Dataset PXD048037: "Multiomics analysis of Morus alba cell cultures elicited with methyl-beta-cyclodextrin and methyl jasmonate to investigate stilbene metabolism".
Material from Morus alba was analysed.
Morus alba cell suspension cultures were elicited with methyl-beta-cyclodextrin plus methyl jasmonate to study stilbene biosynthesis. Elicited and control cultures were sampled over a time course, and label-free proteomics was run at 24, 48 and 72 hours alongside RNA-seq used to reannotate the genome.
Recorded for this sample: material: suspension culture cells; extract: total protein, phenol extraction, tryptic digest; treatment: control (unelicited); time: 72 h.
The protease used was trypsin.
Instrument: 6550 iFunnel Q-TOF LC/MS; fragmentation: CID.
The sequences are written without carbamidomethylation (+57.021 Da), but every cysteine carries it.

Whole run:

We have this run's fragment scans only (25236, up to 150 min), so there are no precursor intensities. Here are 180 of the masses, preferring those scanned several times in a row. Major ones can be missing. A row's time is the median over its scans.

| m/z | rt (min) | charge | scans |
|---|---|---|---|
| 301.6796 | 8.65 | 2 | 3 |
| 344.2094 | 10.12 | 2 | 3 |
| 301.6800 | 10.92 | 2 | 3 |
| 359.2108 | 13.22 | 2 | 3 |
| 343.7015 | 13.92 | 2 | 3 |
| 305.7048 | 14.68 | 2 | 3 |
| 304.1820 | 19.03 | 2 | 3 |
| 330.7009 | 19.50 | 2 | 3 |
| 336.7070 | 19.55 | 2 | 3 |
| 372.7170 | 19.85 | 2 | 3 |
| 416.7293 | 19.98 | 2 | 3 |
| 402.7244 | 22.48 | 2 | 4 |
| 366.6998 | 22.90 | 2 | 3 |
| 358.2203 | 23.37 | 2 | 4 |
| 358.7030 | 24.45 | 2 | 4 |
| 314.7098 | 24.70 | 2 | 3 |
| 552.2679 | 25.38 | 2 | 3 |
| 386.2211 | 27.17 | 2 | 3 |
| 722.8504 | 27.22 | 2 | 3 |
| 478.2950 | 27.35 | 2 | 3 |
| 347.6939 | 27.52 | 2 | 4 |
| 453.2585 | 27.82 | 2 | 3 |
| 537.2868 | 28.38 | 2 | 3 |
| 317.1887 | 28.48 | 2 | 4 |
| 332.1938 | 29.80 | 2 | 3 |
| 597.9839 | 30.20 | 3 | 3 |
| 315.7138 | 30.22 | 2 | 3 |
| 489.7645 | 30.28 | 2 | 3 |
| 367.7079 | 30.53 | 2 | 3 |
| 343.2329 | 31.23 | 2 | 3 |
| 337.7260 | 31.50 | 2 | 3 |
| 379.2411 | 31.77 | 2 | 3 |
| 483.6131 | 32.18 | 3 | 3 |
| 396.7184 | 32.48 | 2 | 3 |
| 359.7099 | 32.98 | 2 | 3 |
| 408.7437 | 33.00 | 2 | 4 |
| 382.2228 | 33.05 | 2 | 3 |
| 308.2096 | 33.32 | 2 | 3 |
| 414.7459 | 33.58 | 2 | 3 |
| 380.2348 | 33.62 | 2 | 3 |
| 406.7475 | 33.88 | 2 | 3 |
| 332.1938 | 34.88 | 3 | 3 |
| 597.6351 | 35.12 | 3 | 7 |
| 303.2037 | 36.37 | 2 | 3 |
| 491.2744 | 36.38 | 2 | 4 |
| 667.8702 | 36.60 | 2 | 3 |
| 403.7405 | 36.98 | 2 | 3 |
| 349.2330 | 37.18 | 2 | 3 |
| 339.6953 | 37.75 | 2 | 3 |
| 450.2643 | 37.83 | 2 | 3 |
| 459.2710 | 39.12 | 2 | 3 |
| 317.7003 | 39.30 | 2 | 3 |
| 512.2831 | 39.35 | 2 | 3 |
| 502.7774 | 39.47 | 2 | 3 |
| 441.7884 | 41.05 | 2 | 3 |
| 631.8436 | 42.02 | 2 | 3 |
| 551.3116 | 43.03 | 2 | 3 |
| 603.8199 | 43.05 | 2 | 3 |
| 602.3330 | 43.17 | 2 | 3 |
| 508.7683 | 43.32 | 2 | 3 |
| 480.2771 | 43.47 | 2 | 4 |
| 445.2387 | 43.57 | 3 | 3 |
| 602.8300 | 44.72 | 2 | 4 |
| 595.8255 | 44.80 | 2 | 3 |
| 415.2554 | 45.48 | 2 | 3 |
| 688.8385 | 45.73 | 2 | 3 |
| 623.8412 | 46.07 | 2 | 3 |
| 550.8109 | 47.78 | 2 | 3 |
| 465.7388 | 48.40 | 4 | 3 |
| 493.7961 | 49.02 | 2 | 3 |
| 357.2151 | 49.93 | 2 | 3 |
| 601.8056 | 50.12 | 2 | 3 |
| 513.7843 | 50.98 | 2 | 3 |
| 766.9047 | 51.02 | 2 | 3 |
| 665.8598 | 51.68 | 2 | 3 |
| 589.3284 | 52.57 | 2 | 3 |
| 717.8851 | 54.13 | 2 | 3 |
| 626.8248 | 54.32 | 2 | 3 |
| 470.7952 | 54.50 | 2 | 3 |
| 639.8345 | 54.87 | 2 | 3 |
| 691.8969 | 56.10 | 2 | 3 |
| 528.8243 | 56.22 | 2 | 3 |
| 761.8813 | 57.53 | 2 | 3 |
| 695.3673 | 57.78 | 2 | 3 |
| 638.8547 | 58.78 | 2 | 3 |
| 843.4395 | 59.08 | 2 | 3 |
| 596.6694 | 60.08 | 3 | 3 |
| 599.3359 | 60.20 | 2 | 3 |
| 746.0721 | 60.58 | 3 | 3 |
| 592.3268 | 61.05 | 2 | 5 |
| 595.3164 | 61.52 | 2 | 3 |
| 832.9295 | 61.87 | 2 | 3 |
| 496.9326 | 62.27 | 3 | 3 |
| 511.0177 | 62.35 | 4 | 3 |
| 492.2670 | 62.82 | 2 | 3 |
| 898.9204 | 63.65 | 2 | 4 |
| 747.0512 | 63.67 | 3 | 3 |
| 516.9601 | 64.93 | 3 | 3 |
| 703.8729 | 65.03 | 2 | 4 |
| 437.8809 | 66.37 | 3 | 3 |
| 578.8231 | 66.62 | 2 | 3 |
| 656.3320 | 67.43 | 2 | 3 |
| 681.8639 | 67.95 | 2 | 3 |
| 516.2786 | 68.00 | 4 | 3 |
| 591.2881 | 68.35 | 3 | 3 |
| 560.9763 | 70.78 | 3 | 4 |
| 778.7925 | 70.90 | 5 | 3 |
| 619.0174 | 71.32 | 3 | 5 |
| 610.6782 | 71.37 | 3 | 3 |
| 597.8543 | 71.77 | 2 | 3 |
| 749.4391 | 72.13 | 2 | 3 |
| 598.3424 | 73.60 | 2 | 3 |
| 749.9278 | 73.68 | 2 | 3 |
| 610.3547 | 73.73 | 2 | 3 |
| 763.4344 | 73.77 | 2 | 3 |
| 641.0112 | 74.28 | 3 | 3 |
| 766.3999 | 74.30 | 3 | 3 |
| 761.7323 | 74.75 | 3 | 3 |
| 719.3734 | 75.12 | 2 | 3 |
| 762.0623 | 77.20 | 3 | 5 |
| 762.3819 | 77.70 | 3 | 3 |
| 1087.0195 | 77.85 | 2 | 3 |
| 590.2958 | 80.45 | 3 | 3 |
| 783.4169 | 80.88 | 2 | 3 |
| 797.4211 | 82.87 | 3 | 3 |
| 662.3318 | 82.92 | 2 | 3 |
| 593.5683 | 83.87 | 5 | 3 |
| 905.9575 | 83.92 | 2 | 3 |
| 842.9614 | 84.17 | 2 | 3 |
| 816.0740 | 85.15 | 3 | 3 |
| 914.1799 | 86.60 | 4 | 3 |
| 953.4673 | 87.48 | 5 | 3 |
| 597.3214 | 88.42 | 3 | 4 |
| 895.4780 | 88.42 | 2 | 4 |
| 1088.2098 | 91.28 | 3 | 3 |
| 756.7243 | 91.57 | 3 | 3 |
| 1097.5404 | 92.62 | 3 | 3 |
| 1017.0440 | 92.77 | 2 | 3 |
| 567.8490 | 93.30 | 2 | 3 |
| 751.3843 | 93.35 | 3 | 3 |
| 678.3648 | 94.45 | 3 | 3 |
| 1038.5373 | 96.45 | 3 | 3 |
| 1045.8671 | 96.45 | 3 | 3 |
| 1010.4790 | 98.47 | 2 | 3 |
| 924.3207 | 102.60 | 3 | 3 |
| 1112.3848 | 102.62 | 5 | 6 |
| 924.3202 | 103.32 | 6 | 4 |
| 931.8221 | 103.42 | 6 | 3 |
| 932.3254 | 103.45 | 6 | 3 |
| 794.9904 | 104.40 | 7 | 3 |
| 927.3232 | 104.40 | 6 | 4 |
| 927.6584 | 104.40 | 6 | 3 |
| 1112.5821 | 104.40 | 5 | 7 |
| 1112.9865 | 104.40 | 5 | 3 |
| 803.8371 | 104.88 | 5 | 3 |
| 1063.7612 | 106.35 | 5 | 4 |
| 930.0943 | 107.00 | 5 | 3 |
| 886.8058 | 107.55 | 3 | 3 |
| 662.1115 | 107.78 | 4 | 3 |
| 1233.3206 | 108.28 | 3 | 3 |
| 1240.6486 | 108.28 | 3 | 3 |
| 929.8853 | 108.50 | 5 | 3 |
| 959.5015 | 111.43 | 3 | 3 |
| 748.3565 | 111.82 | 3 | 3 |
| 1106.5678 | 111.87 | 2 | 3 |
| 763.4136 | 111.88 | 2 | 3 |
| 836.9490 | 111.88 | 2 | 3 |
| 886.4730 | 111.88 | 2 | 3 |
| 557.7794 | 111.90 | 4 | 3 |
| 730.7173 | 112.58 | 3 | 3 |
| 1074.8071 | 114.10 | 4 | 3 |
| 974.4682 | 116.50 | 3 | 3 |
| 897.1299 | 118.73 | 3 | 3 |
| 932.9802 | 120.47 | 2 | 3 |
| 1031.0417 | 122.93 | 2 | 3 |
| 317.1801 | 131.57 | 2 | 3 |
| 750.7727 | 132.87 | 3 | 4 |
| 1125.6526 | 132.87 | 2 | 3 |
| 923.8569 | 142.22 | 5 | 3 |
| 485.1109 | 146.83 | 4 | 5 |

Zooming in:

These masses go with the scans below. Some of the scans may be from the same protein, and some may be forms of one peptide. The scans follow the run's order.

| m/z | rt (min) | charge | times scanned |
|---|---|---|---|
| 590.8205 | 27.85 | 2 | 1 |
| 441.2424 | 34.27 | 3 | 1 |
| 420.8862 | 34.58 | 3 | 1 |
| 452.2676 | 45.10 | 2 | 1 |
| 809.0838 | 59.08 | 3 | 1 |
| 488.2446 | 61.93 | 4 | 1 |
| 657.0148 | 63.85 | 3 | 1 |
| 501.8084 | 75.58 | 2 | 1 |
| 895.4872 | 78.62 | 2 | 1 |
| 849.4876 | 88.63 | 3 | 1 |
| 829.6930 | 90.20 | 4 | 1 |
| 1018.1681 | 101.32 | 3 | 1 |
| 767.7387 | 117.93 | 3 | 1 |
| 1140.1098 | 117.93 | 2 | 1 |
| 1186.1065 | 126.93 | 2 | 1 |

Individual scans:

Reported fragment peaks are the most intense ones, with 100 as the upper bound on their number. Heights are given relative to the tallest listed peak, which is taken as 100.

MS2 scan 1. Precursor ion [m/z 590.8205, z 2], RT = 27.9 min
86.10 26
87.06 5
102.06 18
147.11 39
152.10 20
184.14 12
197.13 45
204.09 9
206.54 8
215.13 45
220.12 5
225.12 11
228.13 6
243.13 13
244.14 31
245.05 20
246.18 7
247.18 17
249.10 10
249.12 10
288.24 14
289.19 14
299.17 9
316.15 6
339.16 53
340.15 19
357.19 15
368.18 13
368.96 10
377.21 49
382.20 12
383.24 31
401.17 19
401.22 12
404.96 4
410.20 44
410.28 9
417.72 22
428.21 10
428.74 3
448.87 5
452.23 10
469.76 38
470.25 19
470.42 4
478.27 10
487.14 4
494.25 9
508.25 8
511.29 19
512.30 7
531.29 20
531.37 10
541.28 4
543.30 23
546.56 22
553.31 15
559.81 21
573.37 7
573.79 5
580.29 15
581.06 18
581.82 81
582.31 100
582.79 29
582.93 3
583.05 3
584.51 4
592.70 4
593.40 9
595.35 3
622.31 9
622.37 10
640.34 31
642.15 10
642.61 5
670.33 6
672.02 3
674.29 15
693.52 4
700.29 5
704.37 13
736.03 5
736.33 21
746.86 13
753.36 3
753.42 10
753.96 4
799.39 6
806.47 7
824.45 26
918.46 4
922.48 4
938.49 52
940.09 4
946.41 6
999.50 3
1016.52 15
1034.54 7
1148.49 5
First choice: EINALEQHVK
Reliability: almost certain
From: UDP-arabinopyranose mutase (L484_007366, W9QXM6, Morus notabilis)
Ion assignments: {"86.10": "imm L/I", "102.06": "a(1)", "147.11": "y(1)", "225.12": "b(2)-H2O", "228.13": "internal IN", "243.13": "b(2)", "246.18": "y(2)", "339.16": "b(3)-H2O", "340.15": "b(3)-NH3", "377.21": "y(6)^2", "383.24": "y(3)", "410.20": "b(4)-H2O", "428.21": "b(4)", "469.76": "y(8)^2", "511.29": "y(4)", "581.82": "parent-H2O^2", "582.31": "parent-NH3^2", "640.34": "y(5)", "670.33": "b(6)", "753.42": "y(6)", "806.47": "y(7)-H2O", "824.45": "y(7)", "938.49": "y(8)", "1016.52": "b(9)-H2O", "1034.54": "b(9)"}

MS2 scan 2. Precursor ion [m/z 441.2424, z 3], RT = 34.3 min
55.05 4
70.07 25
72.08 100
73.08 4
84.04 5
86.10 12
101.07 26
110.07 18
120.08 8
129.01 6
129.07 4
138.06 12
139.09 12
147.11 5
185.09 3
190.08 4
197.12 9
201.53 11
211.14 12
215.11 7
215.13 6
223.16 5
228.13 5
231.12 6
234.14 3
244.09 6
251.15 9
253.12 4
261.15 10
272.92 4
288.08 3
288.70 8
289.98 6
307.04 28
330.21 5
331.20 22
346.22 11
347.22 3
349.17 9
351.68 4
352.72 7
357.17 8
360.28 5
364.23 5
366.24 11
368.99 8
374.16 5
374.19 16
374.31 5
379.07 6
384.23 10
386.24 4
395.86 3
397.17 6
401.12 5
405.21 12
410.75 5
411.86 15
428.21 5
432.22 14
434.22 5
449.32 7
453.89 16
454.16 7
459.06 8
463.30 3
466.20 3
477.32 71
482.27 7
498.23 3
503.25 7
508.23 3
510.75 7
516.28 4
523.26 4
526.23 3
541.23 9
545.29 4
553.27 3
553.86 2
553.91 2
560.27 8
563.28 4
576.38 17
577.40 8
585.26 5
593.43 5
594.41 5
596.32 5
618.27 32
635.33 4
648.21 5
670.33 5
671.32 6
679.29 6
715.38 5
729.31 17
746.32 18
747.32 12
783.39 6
First choice: HLIIVQDGDPSK
Reliability: almost certain
From: UDP-arabinopyranose mutase (L484_007366, W9QXM6, Morus notabilis)
Ion assignments: {"70.07": "imm P", "72.08": "imm V", "73.08": "imm V 13C", "84.04": "imm Q-NH3", "86.10": "imm L/I", "101.07": "imm Q", "110.07": "imm H", "147.11": "y(1)", "223.16": "a(2)", "228.13": "internal VQ", "234.14": "y(2)", "251.15": "b(2)", "288.70": "b(5)^2", "331.20": "y(3)", "346.22": "b(3)-H2O", "364.23": "b(3)", "428.21": "y(4)-H2O", "449.32": "a(4)", "477.32": "b(4)", "503.25": "y(5)", "576.38": "b(5)", "618.27": "y(6)", "729.31": "y(7)-NH3", "746.32": "y(7)"}

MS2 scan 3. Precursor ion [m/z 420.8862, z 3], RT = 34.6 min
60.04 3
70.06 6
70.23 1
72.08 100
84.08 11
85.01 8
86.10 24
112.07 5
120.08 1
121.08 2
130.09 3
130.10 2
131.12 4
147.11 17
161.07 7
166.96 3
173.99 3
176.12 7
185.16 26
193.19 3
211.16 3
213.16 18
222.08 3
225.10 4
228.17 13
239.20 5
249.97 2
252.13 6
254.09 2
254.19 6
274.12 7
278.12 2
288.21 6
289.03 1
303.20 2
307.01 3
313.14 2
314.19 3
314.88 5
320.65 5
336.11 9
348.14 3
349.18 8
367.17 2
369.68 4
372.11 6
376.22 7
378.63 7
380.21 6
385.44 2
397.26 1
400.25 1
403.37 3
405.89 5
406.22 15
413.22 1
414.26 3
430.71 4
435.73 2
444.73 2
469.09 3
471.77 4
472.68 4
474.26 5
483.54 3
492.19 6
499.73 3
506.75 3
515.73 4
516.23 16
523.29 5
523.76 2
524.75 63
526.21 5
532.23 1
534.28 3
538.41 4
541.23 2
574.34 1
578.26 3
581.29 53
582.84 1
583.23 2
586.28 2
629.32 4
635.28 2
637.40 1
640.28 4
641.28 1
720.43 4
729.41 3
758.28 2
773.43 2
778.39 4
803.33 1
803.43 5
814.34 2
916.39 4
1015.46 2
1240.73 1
First choice: VICDHLGYGVK
Reliability: almost certain
From: UDP-arabinopyranose mutase (L484_007366, W9QXM6, Morus notabilis)
Ion assignments: {"72.08": "imm V", "86.10": "imm L/I", "130.09": "y(1)-NH3", "147.11": "y(1)", "185.16": "a(2)", "213.16": "b(2)", "228.17": "y(2)-H2O", "303.20": "y(3)", "313.14": "b(5)^2", "435.73": "y(8)-H2O^2", "444.73": "y(8)^2", "516.23": "y(9)-NH3^2", "523.29": "y(5)", "524.75": "y(9)^2", "581.29": "y(10)^2", "773.43": "y(7)", "1015.46": "b(9)"}

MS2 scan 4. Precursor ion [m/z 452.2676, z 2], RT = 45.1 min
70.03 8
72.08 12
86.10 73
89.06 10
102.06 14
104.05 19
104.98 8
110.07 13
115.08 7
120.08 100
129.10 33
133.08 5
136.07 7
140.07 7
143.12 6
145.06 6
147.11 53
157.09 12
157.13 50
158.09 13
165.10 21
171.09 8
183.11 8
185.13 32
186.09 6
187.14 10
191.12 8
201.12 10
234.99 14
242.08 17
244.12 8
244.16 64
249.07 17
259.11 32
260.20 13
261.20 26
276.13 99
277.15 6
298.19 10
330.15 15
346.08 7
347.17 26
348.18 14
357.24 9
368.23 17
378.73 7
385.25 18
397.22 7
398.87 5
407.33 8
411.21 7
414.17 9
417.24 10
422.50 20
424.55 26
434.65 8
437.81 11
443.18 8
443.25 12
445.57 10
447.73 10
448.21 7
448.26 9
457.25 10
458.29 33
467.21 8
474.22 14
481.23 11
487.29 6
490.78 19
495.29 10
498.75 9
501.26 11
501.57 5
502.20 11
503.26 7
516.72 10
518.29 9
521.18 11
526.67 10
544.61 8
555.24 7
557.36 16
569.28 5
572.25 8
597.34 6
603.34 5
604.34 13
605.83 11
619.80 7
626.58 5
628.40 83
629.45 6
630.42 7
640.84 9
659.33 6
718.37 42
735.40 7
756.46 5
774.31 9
First choice: FQAVTLPK
Reliability: almost certain
From: UDP-arabinopyranose mutase (L484_007366, W9QXM6, Morus notabilis)
Ion assignments: {"72.08": "imm V", "86.10": "imm L/I", "120.08": "imm F", "129.10": "y(1)-H2O", "147.11": "y(1)", "244.16": "y(2)", "259.11": "b(2)-NH3", "276.13": "b(2)", "330.15": "b(3)-NH3", "347.17": "b(3)", "357.24": "y(3)", "378.73": "y(7)^2", "443.25": "parent-H2O^2", "458.29": "y(4)", "557.36": "y(5)", "628.40": "y(6)", "756.46": "y(7)"}

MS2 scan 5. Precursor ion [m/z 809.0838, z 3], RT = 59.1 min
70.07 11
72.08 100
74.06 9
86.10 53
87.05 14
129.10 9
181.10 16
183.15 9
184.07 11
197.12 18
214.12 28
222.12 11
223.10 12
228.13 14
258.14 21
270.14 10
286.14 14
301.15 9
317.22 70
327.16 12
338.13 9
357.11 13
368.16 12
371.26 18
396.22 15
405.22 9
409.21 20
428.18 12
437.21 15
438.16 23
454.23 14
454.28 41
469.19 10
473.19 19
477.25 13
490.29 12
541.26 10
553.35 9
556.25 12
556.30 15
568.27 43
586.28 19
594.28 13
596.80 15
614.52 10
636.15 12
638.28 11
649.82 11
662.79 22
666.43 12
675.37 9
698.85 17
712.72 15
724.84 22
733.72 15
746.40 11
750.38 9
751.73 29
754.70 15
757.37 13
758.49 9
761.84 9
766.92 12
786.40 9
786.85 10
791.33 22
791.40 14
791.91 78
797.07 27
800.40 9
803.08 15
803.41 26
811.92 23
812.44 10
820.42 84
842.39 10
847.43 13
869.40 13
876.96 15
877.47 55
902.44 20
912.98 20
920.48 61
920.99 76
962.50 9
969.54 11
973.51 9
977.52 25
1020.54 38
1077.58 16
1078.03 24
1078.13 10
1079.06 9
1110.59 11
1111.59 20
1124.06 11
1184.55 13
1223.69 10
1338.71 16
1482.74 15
First choice: GDVNSISIGSGTNIQDNSLVHVAK
Reliability: almost certain
From: Gamma carbonic anhydrase 1 (L484_026755, W9SCY1, Morus notabilis)
Ion assignments: {"72.08": "imm V", "86.10": "imm L/I", "129.10": "y(1)-H2O", "258.14": "internal SIG", "301.15": "internal VNS", "317.22": "y(3)", "368.16": "b(4)-H2O", "454.28": "y(4)", "473.19": "b(5)", "553.35": "y(5)", "568.27": "b(6)-H2O", "586.28": "b(6)", "666.43": "y(6)", "751.73": "y(22)^3", "786.40": "b(8)", "791.91": "y(15)^2", "803.08": "parent-H2O^3", "803.41": "parent-NH3^3", "811.92": "y(16)-NH3^2", "820.42": "y(16)^2", "876.96": "y(17)^2", "920.48": "y(18)^2", "920.99": "y(18)^2 13C", "1020.54": "y(20)^2", "1110.59": "y(10)", "1184.55": "b(13)-H2O"}

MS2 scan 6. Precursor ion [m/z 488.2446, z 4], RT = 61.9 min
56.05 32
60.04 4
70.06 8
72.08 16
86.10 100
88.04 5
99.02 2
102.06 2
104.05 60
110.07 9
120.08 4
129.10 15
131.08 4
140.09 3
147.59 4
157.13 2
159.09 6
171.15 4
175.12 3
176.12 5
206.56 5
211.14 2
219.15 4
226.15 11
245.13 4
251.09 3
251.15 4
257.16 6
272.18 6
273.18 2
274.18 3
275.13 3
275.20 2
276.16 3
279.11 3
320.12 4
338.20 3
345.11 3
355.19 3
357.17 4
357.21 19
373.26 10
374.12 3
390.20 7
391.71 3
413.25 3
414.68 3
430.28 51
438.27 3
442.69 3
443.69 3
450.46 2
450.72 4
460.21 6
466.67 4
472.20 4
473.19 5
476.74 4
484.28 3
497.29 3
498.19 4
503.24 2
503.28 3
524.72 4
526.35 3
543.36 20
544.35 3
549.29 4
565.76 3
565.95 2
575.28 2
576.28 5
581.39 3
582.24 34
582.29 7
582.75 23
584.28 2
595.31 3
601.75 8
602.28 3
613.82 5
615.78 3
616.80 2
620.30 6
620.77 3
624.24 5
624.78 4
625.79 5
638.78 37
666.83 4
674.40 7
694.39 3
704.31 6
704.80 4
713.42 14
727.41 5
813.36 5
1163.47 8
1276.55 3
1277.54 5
First choice: FAHRDEEYDLMLGVVR
Reliability: almost certain
From: Gamma carbonic anhydrase 1 (L484_026755, W9SCY1, Morus notabilis)
Ion assignments: {"72.08": "imm V", "86.10": "imm L/I", "102.06": "imm E", "104.05": "imm M", "110.07": "imm H", "120.08": "imm F", "175.12": "y(1)", "245.13": "internal LM", "272.18": "y(5)^2", "274.18": "y(2)", "373.26": "y(3)", "374.12": "internal DEE", "413.25": "y(4)-NH3", "430.28": "y(4)", "524.72": "b(8)^2", "543.36": "y(5)", "582.24": "b(9)^2", "638.78": "b(10)^2", "674.40": "y(6)", "704.31": "b(11)^2", "1163.47": "b(9)", "1276.55": "b(10)"}

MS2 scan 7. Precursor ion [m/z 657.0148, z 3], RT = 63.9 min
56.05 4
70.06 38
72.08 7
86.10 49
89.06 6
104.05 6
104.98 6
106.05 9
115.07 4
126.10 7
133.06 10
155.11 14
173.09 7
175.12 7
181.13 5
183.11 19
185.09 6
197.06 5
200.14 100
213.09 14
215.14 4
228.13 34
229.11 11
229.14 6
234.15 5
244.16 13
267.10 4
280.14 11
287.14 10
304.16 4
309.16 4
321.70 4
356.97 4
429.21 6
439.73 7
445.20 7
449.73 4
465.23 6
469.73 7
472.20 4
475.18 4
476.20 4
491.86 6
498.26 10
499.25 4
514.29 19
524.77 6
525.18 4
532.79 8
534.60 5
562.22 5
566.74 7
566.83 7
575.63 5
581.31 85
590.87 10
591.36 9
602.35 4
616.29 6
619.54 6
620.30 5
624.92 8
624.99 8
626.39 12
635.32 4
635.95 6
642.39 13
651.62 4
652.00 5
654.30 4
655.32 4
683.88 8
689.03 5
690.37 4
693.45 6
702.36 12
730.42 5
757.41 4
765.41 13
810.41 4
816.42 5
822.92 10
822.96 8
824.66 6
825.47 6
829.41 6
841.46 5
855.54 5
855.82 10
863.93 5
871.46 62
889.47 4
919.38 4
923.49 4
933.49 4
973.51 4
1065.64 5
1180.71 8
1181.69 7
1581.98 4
First choice: NIPDYDAPTQLVKPLER
Reliability: almost certain
From: UDP-arabinopyranose mutase (L484_007366, W9QXM6, Morus notabilis)
Ion assignments: {"70.06": "imm P", "72.08": "imm V", "86.10": "imm L/I", "175.12": "y(1)", "185.09": "internal PD-CO", "200.14": "a(2)", "213.09": "internal PD", "228.13": "b(2)", "287.14": "y(2)-NH3", "304.16": "y(2)", "321.70": "y(5)^2", "514.29": "y(4)", "581.31": "y(15)^3", "590.87": "y(10)^2", "642.39": "y(5)", "683.88": "y(12)^2", "765.41": "y(13)^2", "822.92": "y(14)^2", "871.46": "y(15)^2", "889.47": "b(16)-NH3^2", "1065.64": "y(9)-H2O", "1180.71": "y(10)"}

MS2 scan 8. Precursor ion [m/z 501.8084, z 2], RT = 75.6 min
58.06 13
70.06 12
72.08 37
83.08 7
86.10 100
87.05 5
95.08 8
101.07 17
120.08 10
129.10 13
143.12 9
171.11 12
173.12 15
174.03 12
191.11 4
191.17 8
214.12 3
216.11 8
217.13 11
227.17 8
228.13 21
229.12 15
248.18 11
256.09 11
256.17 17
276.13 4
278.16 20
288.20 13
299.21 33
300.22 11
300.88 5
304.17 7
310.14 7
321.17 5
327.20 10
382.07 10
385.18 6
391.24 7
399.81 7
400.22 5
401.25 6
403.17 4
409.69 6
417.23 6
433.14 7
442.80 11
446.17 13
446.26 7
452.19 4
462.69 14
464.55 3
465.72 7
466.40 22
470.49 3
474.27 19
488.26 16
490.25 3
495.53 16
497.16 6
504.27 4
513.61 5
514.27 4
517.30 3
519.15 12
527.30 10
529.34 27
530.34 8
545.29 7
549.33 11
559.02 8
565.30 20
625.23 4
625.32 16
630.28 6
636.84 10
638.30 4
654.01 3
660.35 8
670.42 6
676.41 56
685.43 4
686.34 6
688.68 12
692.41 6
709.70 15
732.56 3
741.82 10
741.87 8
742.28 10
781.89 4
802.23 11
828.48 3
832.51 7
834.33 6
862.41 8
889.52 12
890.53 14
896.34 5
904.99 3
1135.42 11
First choice: LGGVFAGLLR
Reliability: almost certain
From: Uncharacterized protein (L484_027069, W9SQ30, Morus notabilis)
Ion assignments: {"72.08": "imm V", "86.10": "imm L/I", "120.08": "imm F", "143.12": "a(2)", "171.11": "b(2)", "228.13": "b(3)", "288.20": "y(2)", "299.21": "a(4)", "327.20": "b(4)", "474.27": "b(5)", "527.30": "b(6)-H2O", "529.34": "y(5)", "676.41": "y(6)", "828.48": "b(9)", "832.51": "y(8)", "889.52": "y(9)"}

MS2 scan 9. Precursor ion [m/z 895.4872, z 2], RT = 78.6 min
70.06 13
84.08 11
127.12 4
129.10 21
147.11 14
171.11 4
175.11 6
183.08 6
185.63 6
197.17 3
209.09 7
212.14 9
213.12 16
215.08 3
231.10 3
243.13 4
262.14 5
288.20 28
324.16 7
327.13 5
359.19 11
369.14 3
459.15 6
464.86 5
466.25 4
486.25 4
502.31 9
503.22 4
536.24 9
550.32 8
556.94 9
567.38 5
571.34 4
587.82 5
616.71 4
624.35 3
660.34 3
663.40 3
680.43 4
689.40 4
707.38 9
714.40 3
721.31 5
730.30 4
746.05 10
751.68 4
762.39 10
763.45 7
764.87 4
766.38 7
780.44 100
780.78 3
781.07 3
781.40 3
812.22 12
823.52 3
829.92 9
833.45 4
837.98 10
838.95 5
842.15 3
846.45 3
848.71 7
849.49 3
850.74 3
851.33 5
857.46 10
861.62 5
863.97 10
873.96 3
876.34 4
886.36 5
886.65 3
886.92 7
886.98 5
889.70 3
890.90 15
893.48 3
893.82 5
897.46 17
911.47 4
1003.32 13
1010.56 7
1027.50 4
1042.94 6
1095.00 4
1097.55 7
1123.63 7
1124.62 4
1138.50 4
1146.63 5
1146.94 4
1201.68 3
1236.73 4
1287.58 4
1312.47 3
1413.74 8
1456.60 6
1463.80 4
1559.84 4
First choice: ETPPELILPDNVLPDK
Reliability: almost certain
From: Gamma carbonic anhydrase 1 (L484_026755, W9SCY1, Morus notabilis)
Ion assignments: {"70.06": "imm P", "129.10": "y(1)-H2O", "147.11": "y(1)", "231.10": "b(2)", "262.14": "y(2)", "324.16": "internal PPE", "359.19": "y(3)", "536.24": "b(5)-H2O", "550.32": "internal PPELI", "571.34": "y(5)", "762.39": "b(7)-H2O", "780.44": "y(14)^2", "886.98": "parent-NH3^2", "893.48": "b(8)", "897.46": "y(8)", "1010.56": "y(9)", "1123.63": "y(10)", "1236.73": "y(11)", "1413.74": "b(13)-H2O", "1559.84": "y(14)"}

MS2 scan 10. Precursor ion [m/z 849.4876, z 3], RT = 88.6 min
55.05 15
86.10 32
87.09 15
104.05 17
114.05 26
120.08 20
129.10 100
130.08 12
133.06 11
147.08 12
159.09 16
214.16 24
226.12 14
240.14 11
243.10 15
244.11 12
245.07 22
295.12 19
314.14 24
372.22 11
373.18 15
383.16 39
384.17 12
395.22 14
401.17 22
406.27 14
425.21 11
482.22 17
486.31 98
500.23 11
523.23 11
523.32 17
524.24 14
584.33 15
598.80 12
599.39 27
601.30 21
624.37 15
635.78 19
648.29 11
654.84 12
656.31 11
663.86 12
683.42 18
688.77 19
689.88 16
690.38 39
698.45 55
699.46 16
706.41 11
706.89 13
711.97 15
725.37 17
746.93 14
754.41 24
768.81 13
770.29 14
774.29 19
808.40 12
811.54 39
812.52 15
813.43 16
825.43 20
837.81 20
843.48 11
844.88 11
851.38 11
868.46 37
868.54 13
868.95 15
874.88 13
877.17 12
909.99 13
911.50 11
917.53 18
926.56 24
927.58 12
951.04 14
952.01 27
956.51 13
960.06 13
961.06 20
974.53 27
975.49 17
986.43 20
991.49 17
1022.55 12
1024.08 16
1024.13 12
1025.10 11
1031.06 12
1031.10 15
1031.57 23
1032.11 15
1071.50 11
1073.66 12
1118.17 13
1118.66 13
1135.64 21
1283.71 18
First choice: [+42.0106]-AEASVKPTPVLKDELDIVIPTIR
Reliability: almost certain
From: a variant or close relative of UDP-arabinopyranose mutase (L484_007366, W9QXM6, Morus notabilis)
Ion assignments: {"86.10": "imm L/I", "243.10": "b(2)", "314.14": "b(3)", "372.22": "y(3)-NH3", "383.16": "b(4)-H2O", "401.17": "b(4)", "406.27": "y(7)^2", "482.22": "b(5)-H2O", "486.31": "y(4)", "500.23": "b(5)", "599.39": "y(5)", "689.88": "b(13)^2", "698.45": "y(6)", "706.41": "y(12)^2", "725.37": "b(7)", "754.41": "b(14)^2", "811.54": "y(7)", "843.48": "parent-H2O^3", "868.46": "b(16)^2", "926.56": "y(8)", "960.06": "y(17)^2", "974.53": "b(18)^2", "1022.55": "b(10)", "1024.13": "y(18)^2", "1031.06": "b(19)^2", "1031.57": "b(19)^2 13C", "1073.66": "y(19)^2", "1135.64": "b(11)", "1283.71": "y(11)"}

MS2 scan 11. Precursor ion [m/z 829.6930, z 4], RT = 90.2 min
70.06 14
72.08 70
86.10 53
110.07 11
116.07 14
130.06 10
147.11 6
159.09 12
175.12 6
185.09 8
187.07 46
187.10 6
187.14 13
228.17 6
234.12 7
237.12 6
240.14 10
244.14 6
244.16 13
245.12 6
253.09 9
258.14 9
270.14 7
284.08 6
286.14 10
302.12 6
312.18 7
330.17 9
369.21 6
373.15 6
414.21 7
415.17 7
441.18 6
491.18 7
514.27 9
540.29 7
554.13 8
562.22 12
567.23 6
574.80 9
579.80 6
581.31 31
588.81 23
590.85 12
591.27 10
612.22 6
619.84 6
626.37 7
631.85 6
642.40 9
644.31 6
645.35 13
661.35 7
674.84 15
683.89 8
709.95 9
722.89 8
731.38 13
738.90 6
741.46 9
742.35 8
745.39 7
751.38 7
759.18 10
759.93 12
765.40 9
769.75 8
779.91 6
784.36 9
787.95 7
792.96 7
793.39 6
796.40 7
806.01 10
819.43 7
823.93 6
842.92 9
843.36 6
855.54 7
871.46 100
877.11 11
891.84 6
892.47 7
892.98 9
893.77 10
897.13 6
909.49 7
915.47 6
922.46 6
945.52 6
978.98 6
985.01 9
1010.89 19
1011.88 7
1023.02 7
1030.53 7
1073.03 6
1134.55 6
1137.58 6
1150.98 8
Relative to scan 7, this peptide measures about 1346.72 Da heavier. Recurring here: scan 7's y(5), y(12)^2, y(15)^2 and y(15)^3.
First choice: EGVPTAVSHGLWLNIPDYDAPTQLVKPLER
Reliability: highly likely
From: UDP-arabinopyranose mutase (L484_007366, W9QXM6, Morus notabilis)
Ion assignments: {"70.06": "imm P", "72.08": "imm V", "86.10": "imm L/I", "110.07": "imm H", "159.09": "imm W", "187.07": "b(2)", "228.17": "internal VK", "258.14": "a(3)", "286.14": "b(3)", "491.18": "internal PDYD", "562.22": "internal PDYDA", "581.31": "y(15)^3", "590.85": "y(10)^2", "626.37": "y(11)^2", "642.40": "y(5)", "683.89": "y(12)^2", "731.38": "b(14)^2", "741.46": "y(6)", "871.46": "y(15)^2", "985.01": "y(17)^2", "1010.89": "y(27)^3", "1030.53": "b(11)-H2O"}

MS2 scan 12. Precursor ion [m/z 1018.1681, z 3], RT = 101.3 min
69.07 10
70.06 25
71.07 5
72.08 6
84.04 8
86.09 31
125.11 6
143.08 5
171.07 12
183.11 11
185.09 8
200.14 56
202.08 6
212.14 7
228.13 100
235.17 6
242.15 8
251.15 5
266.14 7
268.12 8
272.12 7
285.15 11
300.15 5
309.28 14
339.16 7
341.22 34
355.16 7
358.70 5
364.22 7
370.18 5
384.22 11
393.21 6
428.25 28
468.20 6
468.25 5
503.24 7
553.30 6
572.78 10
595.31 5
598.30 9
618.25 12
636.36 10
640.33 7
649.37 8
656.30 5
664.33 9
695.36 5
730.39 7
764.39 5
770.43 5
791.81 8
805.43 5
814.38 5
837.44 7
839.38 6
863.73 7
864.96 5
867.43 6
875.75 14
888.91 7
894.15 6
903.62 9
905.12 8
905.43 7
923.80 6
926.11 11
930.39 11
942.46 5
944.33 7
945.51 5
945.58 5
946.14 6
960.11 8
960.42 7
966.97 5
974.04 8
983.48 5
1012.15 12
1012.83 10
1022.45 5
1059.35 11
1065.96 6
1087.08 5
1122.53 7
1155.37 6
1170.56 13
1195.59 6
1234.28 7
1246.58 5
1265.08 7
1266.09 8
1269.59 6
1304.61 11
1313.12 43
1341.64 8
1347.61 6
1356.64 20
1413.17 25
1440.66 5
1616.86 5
First choice: NILSPSTPFFFNTLYDPYRDGADFVR
Reliability: highly likely
From: UDP-arabinopyranose mutase (L484_007366, W9QXM6, Morus notabilis)
Ion assignments: {"70.06": "imm P", "72.08": "imm V", "86.09": "imm L/I", "185.09": "internal SP", "200.14": "a(2)", "228.13": "b(2)", "272.12": "internal SPS", "341.22": "b(3)", "428.25": "b(4)", "468.25": "y(8)^2", "595.31": "b(6)-NH3", "598.30": "y(10)^2", "664.33": "y(6)", "695.36": "b(7)-H2O", "942.46": "y(24)^3", "1012.15": "parent-H2O^3", "1170.56": "y(19)^2", "1195.59": "y(10)", "1304.61": "y(22)-NH3^2", "1313.12": "y(22)^2", "1347.61": "y(23)-H2O^2", "1356.64": "y(23)^2", "1413.17": "y(24)^2"}

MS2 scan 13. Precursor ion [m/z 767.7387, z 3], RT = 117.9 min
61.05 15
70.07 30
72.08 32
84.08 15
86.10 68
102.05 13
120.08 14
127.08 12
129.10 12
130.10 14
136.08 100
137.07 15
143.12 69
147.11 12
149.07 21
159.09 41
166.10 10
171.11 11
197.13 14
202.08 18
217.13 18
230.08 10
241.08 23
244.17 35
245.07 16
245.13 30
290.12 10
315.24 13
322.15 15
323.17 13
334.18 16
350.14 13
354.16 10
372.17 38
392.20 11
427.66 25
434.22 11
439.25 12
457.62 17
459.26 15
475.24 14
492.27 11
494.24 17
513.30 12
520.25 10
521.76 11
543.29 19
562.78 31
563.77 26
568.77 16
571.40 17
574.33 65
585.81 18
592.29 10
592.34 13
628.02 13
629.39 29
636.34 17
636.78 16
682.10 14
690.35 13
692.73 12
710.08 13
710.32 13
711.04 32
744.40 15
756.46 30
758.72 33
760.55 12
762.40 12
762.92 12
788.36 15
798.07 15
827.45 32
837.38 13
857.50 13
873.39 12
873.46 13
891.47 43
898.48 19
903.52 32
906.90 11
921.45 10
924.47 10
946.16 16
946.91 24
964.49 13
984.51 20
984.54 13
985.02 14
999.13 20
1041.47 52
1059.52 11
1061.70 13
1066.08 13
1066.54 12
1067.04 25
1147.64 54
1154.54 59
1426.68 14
First choice: GIYWQEELIPFFQAVTLPK, carrying a sodium ion in place of a proton (+21.982 Da) at an undetermined site
Reliability: highly likely
From: UDP-arabinopyranose mutase (L484_007366, W9QXM6, Morus notabilis)
Ion assignments: {"70.07": "imm P", "72.08": "imm V", "86.10": "imm L/I", "102.05": "imm E", "120.08": "imm F", "129.10": "y(1)-H2O", "136.08": "imm Y", "143.12": "a(2)", "159.09": "imm W", "171.11": "b(2)", "244.17": "y(2)", "334.18": "b(3)", "494.24": "internal FFQA", "520.25": "b(4)", "574.33": "y(10)^2", "756.46": "y(7)", "762.92": "y(13)^2", "827.45": "y(14)^2", "891.47": "y(15)^2", "903.52": "y(8)", "984.51": "y(16)^2", "1041.47": "b(8)", "1147.64": "y(10)", "1154.54": "b(9)"}

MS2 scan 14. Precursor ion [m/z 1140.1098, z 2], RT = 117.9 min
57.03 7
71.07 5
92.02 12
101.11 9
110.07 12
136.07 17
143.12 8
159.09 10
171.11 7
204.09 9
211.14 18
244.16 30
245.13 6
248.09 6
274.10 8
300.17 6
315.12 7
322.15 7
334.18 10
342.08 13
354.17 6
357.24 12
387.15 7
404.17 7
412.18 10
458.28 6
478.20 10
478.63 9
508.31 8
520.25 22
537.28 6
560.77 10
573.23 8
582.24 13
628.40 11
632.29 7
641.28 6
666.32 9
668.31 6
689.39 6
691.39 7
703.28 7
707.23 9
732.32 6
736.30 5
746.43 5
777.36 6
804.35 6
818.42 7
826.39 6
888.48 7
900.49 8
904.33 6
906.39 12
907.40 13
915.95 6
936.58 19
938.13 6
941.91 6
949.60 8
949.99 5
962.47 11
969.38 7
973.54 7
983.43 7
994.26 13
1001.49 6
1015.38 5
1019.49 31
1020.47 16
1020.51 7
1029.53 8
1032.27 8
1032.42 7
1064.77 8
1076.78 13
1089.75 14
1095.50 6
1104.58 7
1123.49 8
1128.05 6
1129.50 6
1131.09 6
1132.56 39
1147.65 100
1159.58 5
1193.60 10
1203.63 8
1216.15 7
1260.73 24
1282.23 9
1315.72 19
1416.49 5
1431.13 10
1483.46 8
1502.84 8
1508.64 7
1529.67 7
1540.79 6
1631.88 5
Relative to scan 13, the neutral mass is about 21.99 Da lighter. Shared peaks include scan 13's b(2), b(3), b(4), y(2) and y(10). Shifted by that mass: that scan's b(8) to 1019.49, b(9) to 1132.56.
First choice: GIYWQEELIPFFQAVTLPK
Reliability: almost certain
From: UDP-arabinopyranose mutase (L484_007366, W9QXM6, Morus notabilis)
Ion assignments: {"101.11": "imm K", "136.07": "imm Y", "143.12": "a(2)", "159.09": "imm W", "171.11": "b(2)", "244.16": "y(2)", "334.18": "b(3)", "357.24": "y(3)", "387.15": "internal QEE", "520.25": "b(4)", "628.40": "y(6)", "777.36": "b(6)", "906.39": "b(7)", "907.40": "b(7) 13C", "973.54": "y(16)^2", "1001.49": "b(8)-H2O", "1019.49": "b(8)", "1131.09": "parent-H2O^2", "1132.56": "b(9)", "1147.65": "y(10)", "1260.73": "y(11)", "1502.84": "y(13)", "1631.88": "y(14)"}

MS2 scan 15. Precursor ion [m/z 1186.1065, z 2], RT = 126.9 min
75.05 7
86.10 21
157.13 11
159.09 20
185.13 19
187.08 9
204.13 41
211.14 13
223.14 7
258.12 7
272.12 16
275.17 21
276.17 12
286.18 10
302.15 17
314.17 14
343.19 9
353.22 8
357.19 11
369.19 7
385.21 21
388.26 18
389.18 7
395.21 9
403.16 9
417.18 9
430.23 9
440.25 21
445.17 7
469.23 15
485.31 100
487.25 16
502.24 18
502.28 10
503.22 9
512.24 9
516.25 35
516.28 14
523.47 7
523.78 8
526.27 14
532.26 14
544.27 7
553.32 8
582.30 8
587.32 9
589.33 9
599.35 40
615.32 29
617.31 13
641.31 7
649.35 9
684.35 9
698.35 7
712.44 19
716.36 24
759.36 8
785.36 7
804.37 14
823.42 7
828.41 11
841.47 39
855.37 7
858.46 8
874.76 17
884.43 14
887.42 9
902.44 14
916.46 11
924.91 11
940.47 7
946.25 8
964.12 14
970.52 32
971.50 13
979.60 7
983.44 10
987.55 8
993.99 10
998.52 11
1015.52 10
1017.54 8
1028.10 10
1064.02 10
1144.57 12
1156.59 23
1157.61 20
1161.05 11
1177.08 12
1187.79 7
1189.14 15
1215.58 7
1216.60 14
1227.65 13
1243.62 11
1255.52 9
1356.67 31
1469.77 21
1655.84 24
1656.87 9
First choice: unknown

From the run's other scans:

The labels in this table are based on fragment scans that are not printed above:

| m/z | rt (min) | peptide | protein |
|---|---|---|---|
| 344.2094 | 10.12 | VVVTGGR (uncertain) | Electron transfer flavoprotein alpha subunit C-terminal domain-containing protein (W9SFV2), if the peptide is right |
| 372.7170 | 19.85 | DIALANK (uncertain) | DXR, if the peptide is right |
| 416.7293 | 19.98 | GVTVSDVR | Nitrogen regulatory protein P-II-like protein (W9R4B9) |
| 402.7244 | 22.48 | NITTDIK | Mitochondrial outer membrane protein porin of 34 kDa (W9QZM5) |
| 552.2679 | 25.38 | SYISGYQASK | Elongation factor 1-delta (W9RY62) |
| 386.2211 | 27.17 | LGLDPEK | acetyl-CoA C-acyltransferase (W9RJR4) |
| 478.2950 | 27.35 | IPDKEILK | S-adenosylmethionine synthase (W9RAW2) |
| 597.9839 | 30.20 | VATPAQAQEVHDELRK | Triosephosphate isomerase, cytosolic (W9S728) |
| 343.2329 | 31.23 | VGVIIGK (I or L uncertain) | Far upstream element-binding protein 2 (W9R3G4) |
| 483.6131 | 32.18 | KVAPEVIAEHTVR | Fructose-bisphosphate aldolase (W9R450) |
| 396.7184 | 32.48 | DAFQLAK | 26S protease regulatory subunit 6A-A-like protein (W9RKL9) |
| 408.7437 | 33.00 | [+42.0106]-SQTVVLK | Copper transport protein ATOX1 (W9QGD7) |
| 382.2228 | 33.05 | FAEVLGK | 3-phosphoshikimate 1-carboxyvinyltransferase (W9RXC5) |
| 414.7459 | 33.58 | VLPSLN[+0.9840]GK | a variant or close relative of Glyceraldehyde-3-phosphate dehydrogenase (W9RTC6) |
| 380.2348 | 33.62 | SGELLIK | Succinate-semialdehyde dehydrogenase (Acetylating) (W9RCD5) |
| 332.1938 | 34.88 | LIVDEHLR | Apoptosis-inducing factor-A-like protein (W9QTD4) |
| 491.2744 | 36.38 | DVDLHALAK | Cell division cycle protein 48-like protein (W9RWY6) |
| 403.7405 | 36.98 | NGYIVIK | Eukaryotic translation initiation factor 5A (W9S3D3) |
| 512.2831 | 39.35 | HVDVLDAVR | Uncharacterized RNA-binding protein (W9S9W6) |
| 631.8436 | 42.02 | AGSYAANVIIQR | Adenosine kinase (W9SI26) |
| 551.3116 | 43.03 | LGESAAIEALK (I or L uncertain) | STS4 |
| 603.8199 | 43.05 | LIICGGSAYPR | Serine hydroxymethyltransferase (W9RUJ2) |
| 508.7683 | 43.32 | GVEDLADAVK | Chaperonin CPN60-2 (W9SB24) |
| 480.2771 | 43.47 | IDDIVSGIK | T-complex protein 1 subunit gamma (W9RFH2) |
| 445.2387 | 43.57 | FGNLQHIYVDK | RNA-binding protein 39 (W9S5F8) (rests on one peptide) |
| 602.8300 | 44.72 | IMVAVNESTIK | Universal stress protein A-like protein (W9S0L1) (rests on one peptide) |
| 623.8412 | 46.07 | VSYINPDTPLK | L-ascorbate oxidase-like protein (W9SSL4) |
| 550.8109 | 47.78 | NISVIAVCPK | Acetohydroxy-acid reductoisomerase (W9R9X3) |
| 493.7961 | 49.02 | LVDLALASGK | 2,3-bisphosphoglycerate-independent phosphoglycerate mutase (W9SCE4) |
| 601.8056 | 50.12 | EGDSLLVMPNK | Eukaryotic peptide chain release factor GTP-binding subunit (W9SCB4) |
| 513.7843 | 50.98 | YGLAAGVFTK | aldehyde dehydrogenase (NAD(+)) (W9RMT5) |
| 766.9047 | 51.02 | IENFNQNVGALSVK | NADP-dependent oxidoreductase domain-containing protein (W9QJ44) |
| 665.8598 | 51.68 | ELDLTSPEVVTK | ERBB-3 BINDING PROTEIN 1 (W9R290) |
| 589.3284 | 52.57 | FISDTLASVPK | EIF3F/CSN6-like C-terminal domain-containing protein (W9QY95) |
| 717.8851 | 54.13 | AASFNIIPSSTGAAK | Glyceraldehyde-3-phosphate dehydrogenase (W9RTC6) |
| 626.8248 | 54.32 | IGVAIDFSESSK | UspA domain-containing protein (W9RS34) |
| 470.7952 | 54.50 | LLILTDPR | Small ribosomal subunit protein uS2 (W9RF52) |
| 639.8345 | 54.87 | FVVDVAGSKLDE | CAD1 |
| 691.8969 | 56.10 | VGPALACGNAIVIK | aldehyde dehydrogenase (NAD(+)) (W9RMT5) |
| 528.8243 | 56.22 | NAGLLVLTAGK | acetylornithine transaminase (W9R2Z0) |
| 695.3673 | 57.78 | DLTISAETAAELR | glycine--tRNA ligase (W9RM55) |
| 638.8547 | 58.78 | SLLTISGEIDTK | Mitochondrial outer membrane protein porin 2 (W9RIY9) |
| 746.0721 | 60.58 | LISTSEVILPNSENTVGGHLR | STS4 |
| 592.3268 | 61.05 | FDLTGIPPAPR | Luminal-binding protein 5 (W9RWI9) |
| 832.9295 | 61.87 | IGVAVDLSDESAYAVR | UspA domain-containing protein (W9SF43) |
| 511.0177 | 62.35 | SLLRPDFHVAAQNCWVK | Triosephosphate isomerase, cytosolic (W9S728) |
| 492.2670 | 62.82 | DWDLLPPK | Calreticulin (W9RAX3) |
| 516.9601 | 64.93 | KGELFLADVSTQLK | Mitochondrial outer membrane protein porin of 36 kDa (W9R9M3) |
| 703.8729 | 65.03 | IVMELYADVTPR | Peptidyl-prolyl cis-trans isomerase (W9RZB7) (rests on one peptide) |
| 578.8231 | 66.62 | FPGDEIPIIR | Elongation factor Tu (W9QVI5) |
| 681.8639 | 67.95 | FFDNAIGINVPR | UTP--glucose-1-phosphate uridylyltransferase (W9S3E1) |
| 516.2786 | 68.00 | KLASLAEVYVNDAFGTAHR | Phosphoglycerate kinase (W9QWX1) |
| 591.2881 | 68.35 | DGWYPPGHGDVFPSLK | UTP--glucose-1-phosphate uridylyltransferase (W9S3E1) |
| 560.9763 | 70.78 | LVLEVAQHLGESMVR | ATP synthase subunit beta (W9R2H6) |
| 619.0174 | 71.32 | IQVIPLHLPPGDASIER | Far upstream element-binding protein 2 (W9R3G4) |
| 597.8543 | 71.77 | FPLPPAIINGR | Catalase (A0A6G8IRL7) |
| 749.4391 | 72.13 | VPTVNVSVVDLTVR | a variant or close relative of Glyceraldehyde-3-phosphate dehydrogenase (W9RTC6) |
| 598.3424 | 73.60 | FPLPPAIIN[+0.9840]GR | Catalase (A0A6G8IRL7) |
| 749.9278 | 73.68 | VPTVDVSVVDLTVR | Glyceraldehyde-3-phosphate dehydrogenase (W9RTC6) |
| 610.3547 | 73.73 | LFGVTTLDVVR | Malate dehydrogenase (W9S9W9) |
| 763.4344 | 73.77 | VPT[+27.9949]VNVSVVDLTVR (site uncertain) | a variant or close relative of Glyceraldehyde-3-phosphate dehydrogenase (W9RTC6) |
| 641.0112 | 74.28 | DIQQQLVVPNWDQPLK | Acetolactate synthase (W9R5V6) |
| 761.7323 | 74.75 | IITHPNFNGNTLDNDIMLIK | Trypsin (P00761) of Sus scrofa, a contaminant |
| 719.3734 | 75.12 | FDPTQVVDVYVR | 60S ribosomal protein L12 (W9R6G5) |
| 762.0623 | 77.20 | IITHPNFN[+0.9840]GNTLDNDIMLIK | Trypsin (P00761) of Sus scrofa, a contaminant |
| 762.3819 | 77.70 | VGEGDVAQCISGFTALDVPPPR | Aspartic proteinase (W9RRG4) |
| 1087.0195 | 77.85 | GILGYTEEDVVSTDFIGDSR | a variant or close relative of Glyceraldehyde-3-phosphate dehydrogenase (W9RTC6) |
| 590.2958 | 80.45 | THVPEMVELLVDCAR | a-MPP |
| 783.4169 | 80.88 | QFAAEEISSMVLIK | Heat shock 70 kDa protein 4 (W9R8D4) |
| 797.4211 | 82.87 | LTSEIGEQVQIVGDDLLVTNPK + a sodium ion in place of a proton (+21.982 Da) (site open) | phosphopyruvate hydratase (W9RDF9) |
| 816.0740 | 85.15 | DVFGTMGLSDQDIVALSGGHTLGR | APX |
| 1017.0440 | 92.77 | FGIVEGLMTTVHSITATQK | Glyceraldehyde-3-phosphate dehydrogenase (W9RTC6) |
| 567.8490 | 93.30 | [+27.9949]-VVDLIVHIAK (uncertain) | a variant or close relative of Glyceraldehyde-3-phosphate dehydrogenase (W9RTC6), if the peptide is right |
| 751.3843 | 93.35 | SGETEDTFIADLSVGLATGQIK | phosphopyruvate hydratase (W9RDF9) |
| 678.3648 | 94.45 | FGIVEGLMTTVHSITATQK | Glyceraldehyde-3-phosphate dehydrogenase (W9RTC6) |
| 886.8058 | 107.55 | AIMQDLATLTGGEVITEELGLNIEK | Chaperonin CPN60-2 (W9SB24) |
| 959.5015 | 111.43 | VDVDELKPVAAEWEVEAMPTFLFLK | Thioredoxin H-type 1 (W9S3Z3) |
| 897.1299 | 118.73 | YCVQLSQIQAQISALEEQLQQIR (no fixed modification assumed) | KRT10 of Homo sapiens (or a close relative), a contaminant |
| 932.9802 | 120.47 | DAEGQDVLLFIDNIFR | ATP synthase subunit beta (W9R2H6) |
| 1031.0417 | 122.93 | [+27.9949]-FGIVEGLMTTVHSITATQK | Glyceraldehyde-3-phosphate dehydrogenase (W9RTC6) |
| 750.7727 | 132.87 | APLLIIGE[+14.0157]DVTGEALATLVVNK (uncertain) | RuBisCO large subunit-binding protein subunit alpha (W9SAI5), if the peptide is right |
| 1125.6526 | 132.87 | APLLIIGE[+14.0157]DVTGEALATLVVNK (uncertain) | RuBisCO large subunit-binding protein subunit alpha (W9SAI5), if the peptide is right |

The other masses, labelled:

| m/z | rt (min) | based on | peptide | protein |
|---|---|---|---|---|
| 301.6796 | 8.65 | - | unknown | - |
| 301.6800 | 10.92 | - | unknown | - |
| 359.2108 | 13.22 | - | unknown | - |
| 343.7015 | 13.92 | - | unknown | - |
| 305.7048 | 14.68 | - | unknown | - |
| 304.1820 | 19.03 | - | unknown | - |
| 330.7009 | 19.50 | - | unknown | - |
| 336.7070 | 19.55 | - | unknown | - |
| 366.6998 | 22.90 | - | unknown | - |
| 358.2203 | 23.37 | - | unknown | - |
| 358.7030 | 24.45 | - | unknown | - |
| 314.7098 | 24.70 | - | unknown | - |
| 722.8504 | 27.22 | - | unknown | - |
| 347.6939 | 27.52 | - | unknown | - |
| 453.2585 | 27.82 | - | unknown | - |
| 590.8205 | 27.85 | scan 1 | EINALEQHVK | UDP-arabinopyranose mutase (W9QXM6) |
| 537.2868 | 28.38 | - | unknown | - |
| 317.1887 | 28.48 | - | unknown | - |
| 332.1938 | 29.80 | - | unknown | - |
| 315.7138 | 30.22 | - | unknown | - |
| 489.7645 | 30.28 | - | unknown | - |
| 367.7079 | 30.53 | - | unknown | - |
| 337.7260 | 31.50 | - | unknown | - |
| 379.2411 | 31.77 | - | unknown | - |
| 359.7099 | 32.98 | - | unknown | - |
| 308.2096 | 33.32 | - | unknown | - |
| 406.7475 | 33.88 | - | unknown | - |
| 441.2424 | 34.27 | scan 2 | HLIIVQDGDPSK | UDP-arabinopyranose mutase (W9QXM6) |
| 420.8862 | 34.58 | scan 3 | VICDHLGYGVK | UDP-arabinopyranose mutase (W9QXM6) |
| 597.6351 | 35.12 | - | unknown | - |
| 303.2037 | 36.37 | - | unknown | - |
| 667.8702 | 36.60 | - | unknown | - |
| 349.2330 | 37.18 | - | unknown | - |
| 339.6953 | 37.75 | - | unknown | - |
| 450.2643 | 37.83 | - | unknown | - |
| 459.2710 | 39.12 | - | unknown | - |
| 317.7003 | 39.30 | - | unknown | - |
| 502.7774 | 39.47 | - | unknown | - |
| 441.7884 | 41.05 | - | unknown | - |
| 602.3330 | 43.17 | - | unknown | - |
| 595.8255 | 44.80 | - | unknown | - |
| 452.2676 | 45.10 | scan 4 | FQAVTLPK | UDP-arabinopyranose mutase (W9QXM6) |
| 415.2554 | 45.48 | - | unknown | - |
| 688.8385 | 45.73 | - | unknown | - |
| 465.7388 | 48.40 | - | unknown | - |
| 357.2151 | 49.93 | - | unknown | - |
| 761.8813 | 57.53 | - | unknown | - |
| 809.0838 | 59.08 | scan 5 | GDVNSISIGSGTNIQDNSLVHVAK | Gamma carbonic anhydrase 1 (W9SCY1) |
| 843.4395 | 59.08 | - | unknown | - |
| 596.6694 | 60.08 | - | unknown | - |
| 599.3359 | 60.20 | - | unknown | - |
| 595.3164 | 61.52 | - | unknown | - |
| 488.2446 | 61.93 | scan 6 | FAHRDEEYDLMLGVVR | Gamma carbonic anhydrase 1 (W9SCY1) |
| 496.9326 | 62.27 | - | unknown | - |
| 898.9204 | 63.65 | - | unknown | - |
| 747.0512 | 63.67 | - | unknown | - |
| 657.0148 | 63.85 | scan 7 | NIPDYDAPTQLVKPLER | UDP-arabinopyranose mutase (W9QXM6) |
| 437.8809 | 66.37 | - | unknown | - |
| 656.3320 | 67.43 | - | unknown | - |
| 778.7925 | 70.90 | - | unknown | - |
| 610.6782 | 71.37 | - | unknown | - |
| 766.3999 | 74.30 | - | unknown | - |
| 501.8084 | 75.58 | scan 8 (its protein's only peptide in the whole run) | LGGVFAGLLR | Uncharacterized protein (W9SQ30) (rests on one peptide) |
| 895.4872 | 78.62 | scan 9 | ETPPELILPDNVLPDK | Gamma carbonic anhydrase 1 (W9SCY1) |
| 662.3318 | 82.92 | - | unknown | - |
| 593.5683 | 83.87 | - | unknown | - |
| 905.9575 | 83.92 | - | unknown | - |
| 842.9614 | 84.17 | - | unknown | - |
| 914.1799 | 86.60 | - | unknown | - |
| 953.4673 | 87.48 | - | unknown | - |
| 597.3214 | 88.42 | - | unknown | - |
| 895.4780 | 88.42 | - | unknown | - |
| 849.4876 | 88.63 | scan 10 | [+42.0106]-AEASVKPTPVLKDELDIVIPTIR | a variant or close relative of UDP-arabinopyranose mutase (W9QXM6) |
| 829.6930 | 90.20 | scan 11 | EGVPTAVSHGLWLNIPDYDAPTQLVKPLER | UDP-arabinopyranose mutase (W9QXM6) |
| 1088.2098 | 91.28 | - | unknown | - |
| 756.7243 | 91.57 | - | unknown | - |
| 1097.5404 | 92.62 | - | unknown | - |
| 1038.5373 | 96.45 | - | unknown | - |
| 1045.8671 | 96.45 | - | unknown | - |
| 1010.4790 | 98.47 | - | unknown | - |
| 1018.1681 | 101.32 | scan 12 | NILSPSTPFFFNTLYDPYRDGADFVR | UDP-arabinopyranose mutase (W9QXM6) |
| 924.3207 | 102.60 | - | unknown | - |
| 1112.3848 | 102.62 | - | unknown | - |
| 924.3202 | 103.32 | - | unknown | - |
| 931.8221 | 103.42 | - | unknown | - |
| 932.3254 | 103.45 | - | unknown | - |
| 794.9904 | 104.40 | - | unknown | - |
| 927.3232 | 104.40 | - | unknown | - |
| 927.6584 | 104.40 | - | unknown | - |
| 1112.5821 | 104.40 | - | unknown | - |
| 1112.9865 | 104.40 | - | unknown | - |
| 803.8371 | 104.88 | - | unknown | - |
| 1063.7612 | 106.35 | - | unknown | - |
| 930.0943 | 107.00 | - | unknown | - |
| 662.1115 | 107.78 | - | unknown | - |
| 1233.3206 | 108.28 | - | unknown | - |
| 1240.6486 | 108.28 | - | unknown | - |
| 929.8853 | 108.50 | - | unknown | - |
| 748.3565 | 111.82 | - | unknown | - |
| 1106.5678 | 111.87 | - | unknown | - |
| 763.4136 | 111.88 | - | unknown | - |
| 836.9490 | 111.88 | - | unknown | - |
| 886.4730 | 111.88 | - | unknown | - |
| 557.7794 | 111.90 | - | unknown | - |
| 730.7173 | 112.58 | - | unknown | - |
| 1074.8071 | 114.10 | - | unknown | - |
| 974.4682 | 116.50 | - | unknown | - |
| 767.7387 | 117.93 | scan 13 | GIYWQEELIPFFQAVTLPK, carrying a sodium ion in place of a proton (+21.982 Da) at an undetermined site | UDP-arabinopyranose mutase (W9QXM6) |
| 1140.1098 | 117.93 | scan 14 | GIYWQEELIPFFQAVTLPK | UDP-arabinopyranose mutase (W9QXM6) |
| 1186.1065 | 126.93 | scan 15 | unknown | - |
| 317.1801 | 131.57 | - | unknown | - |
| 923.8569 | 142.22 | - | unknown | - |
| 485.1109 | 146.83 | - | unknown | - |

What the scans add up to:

- Scans 1, 2, 3, 4, 7, 10, 11, 12, 13 and 14: 9 peptides of UDP-arabinopyranose mutase (L484_007366, W9QXM6, Morus notabilis) or of its close relatives.
- Scans 5, 6 and 9: 3 peptides of Gamma carbonic anhydrase 1 (L484_026755, W9SCY1, Morus notabilis). These scans cover residues 87-110 and 235-266 of its 271 residues.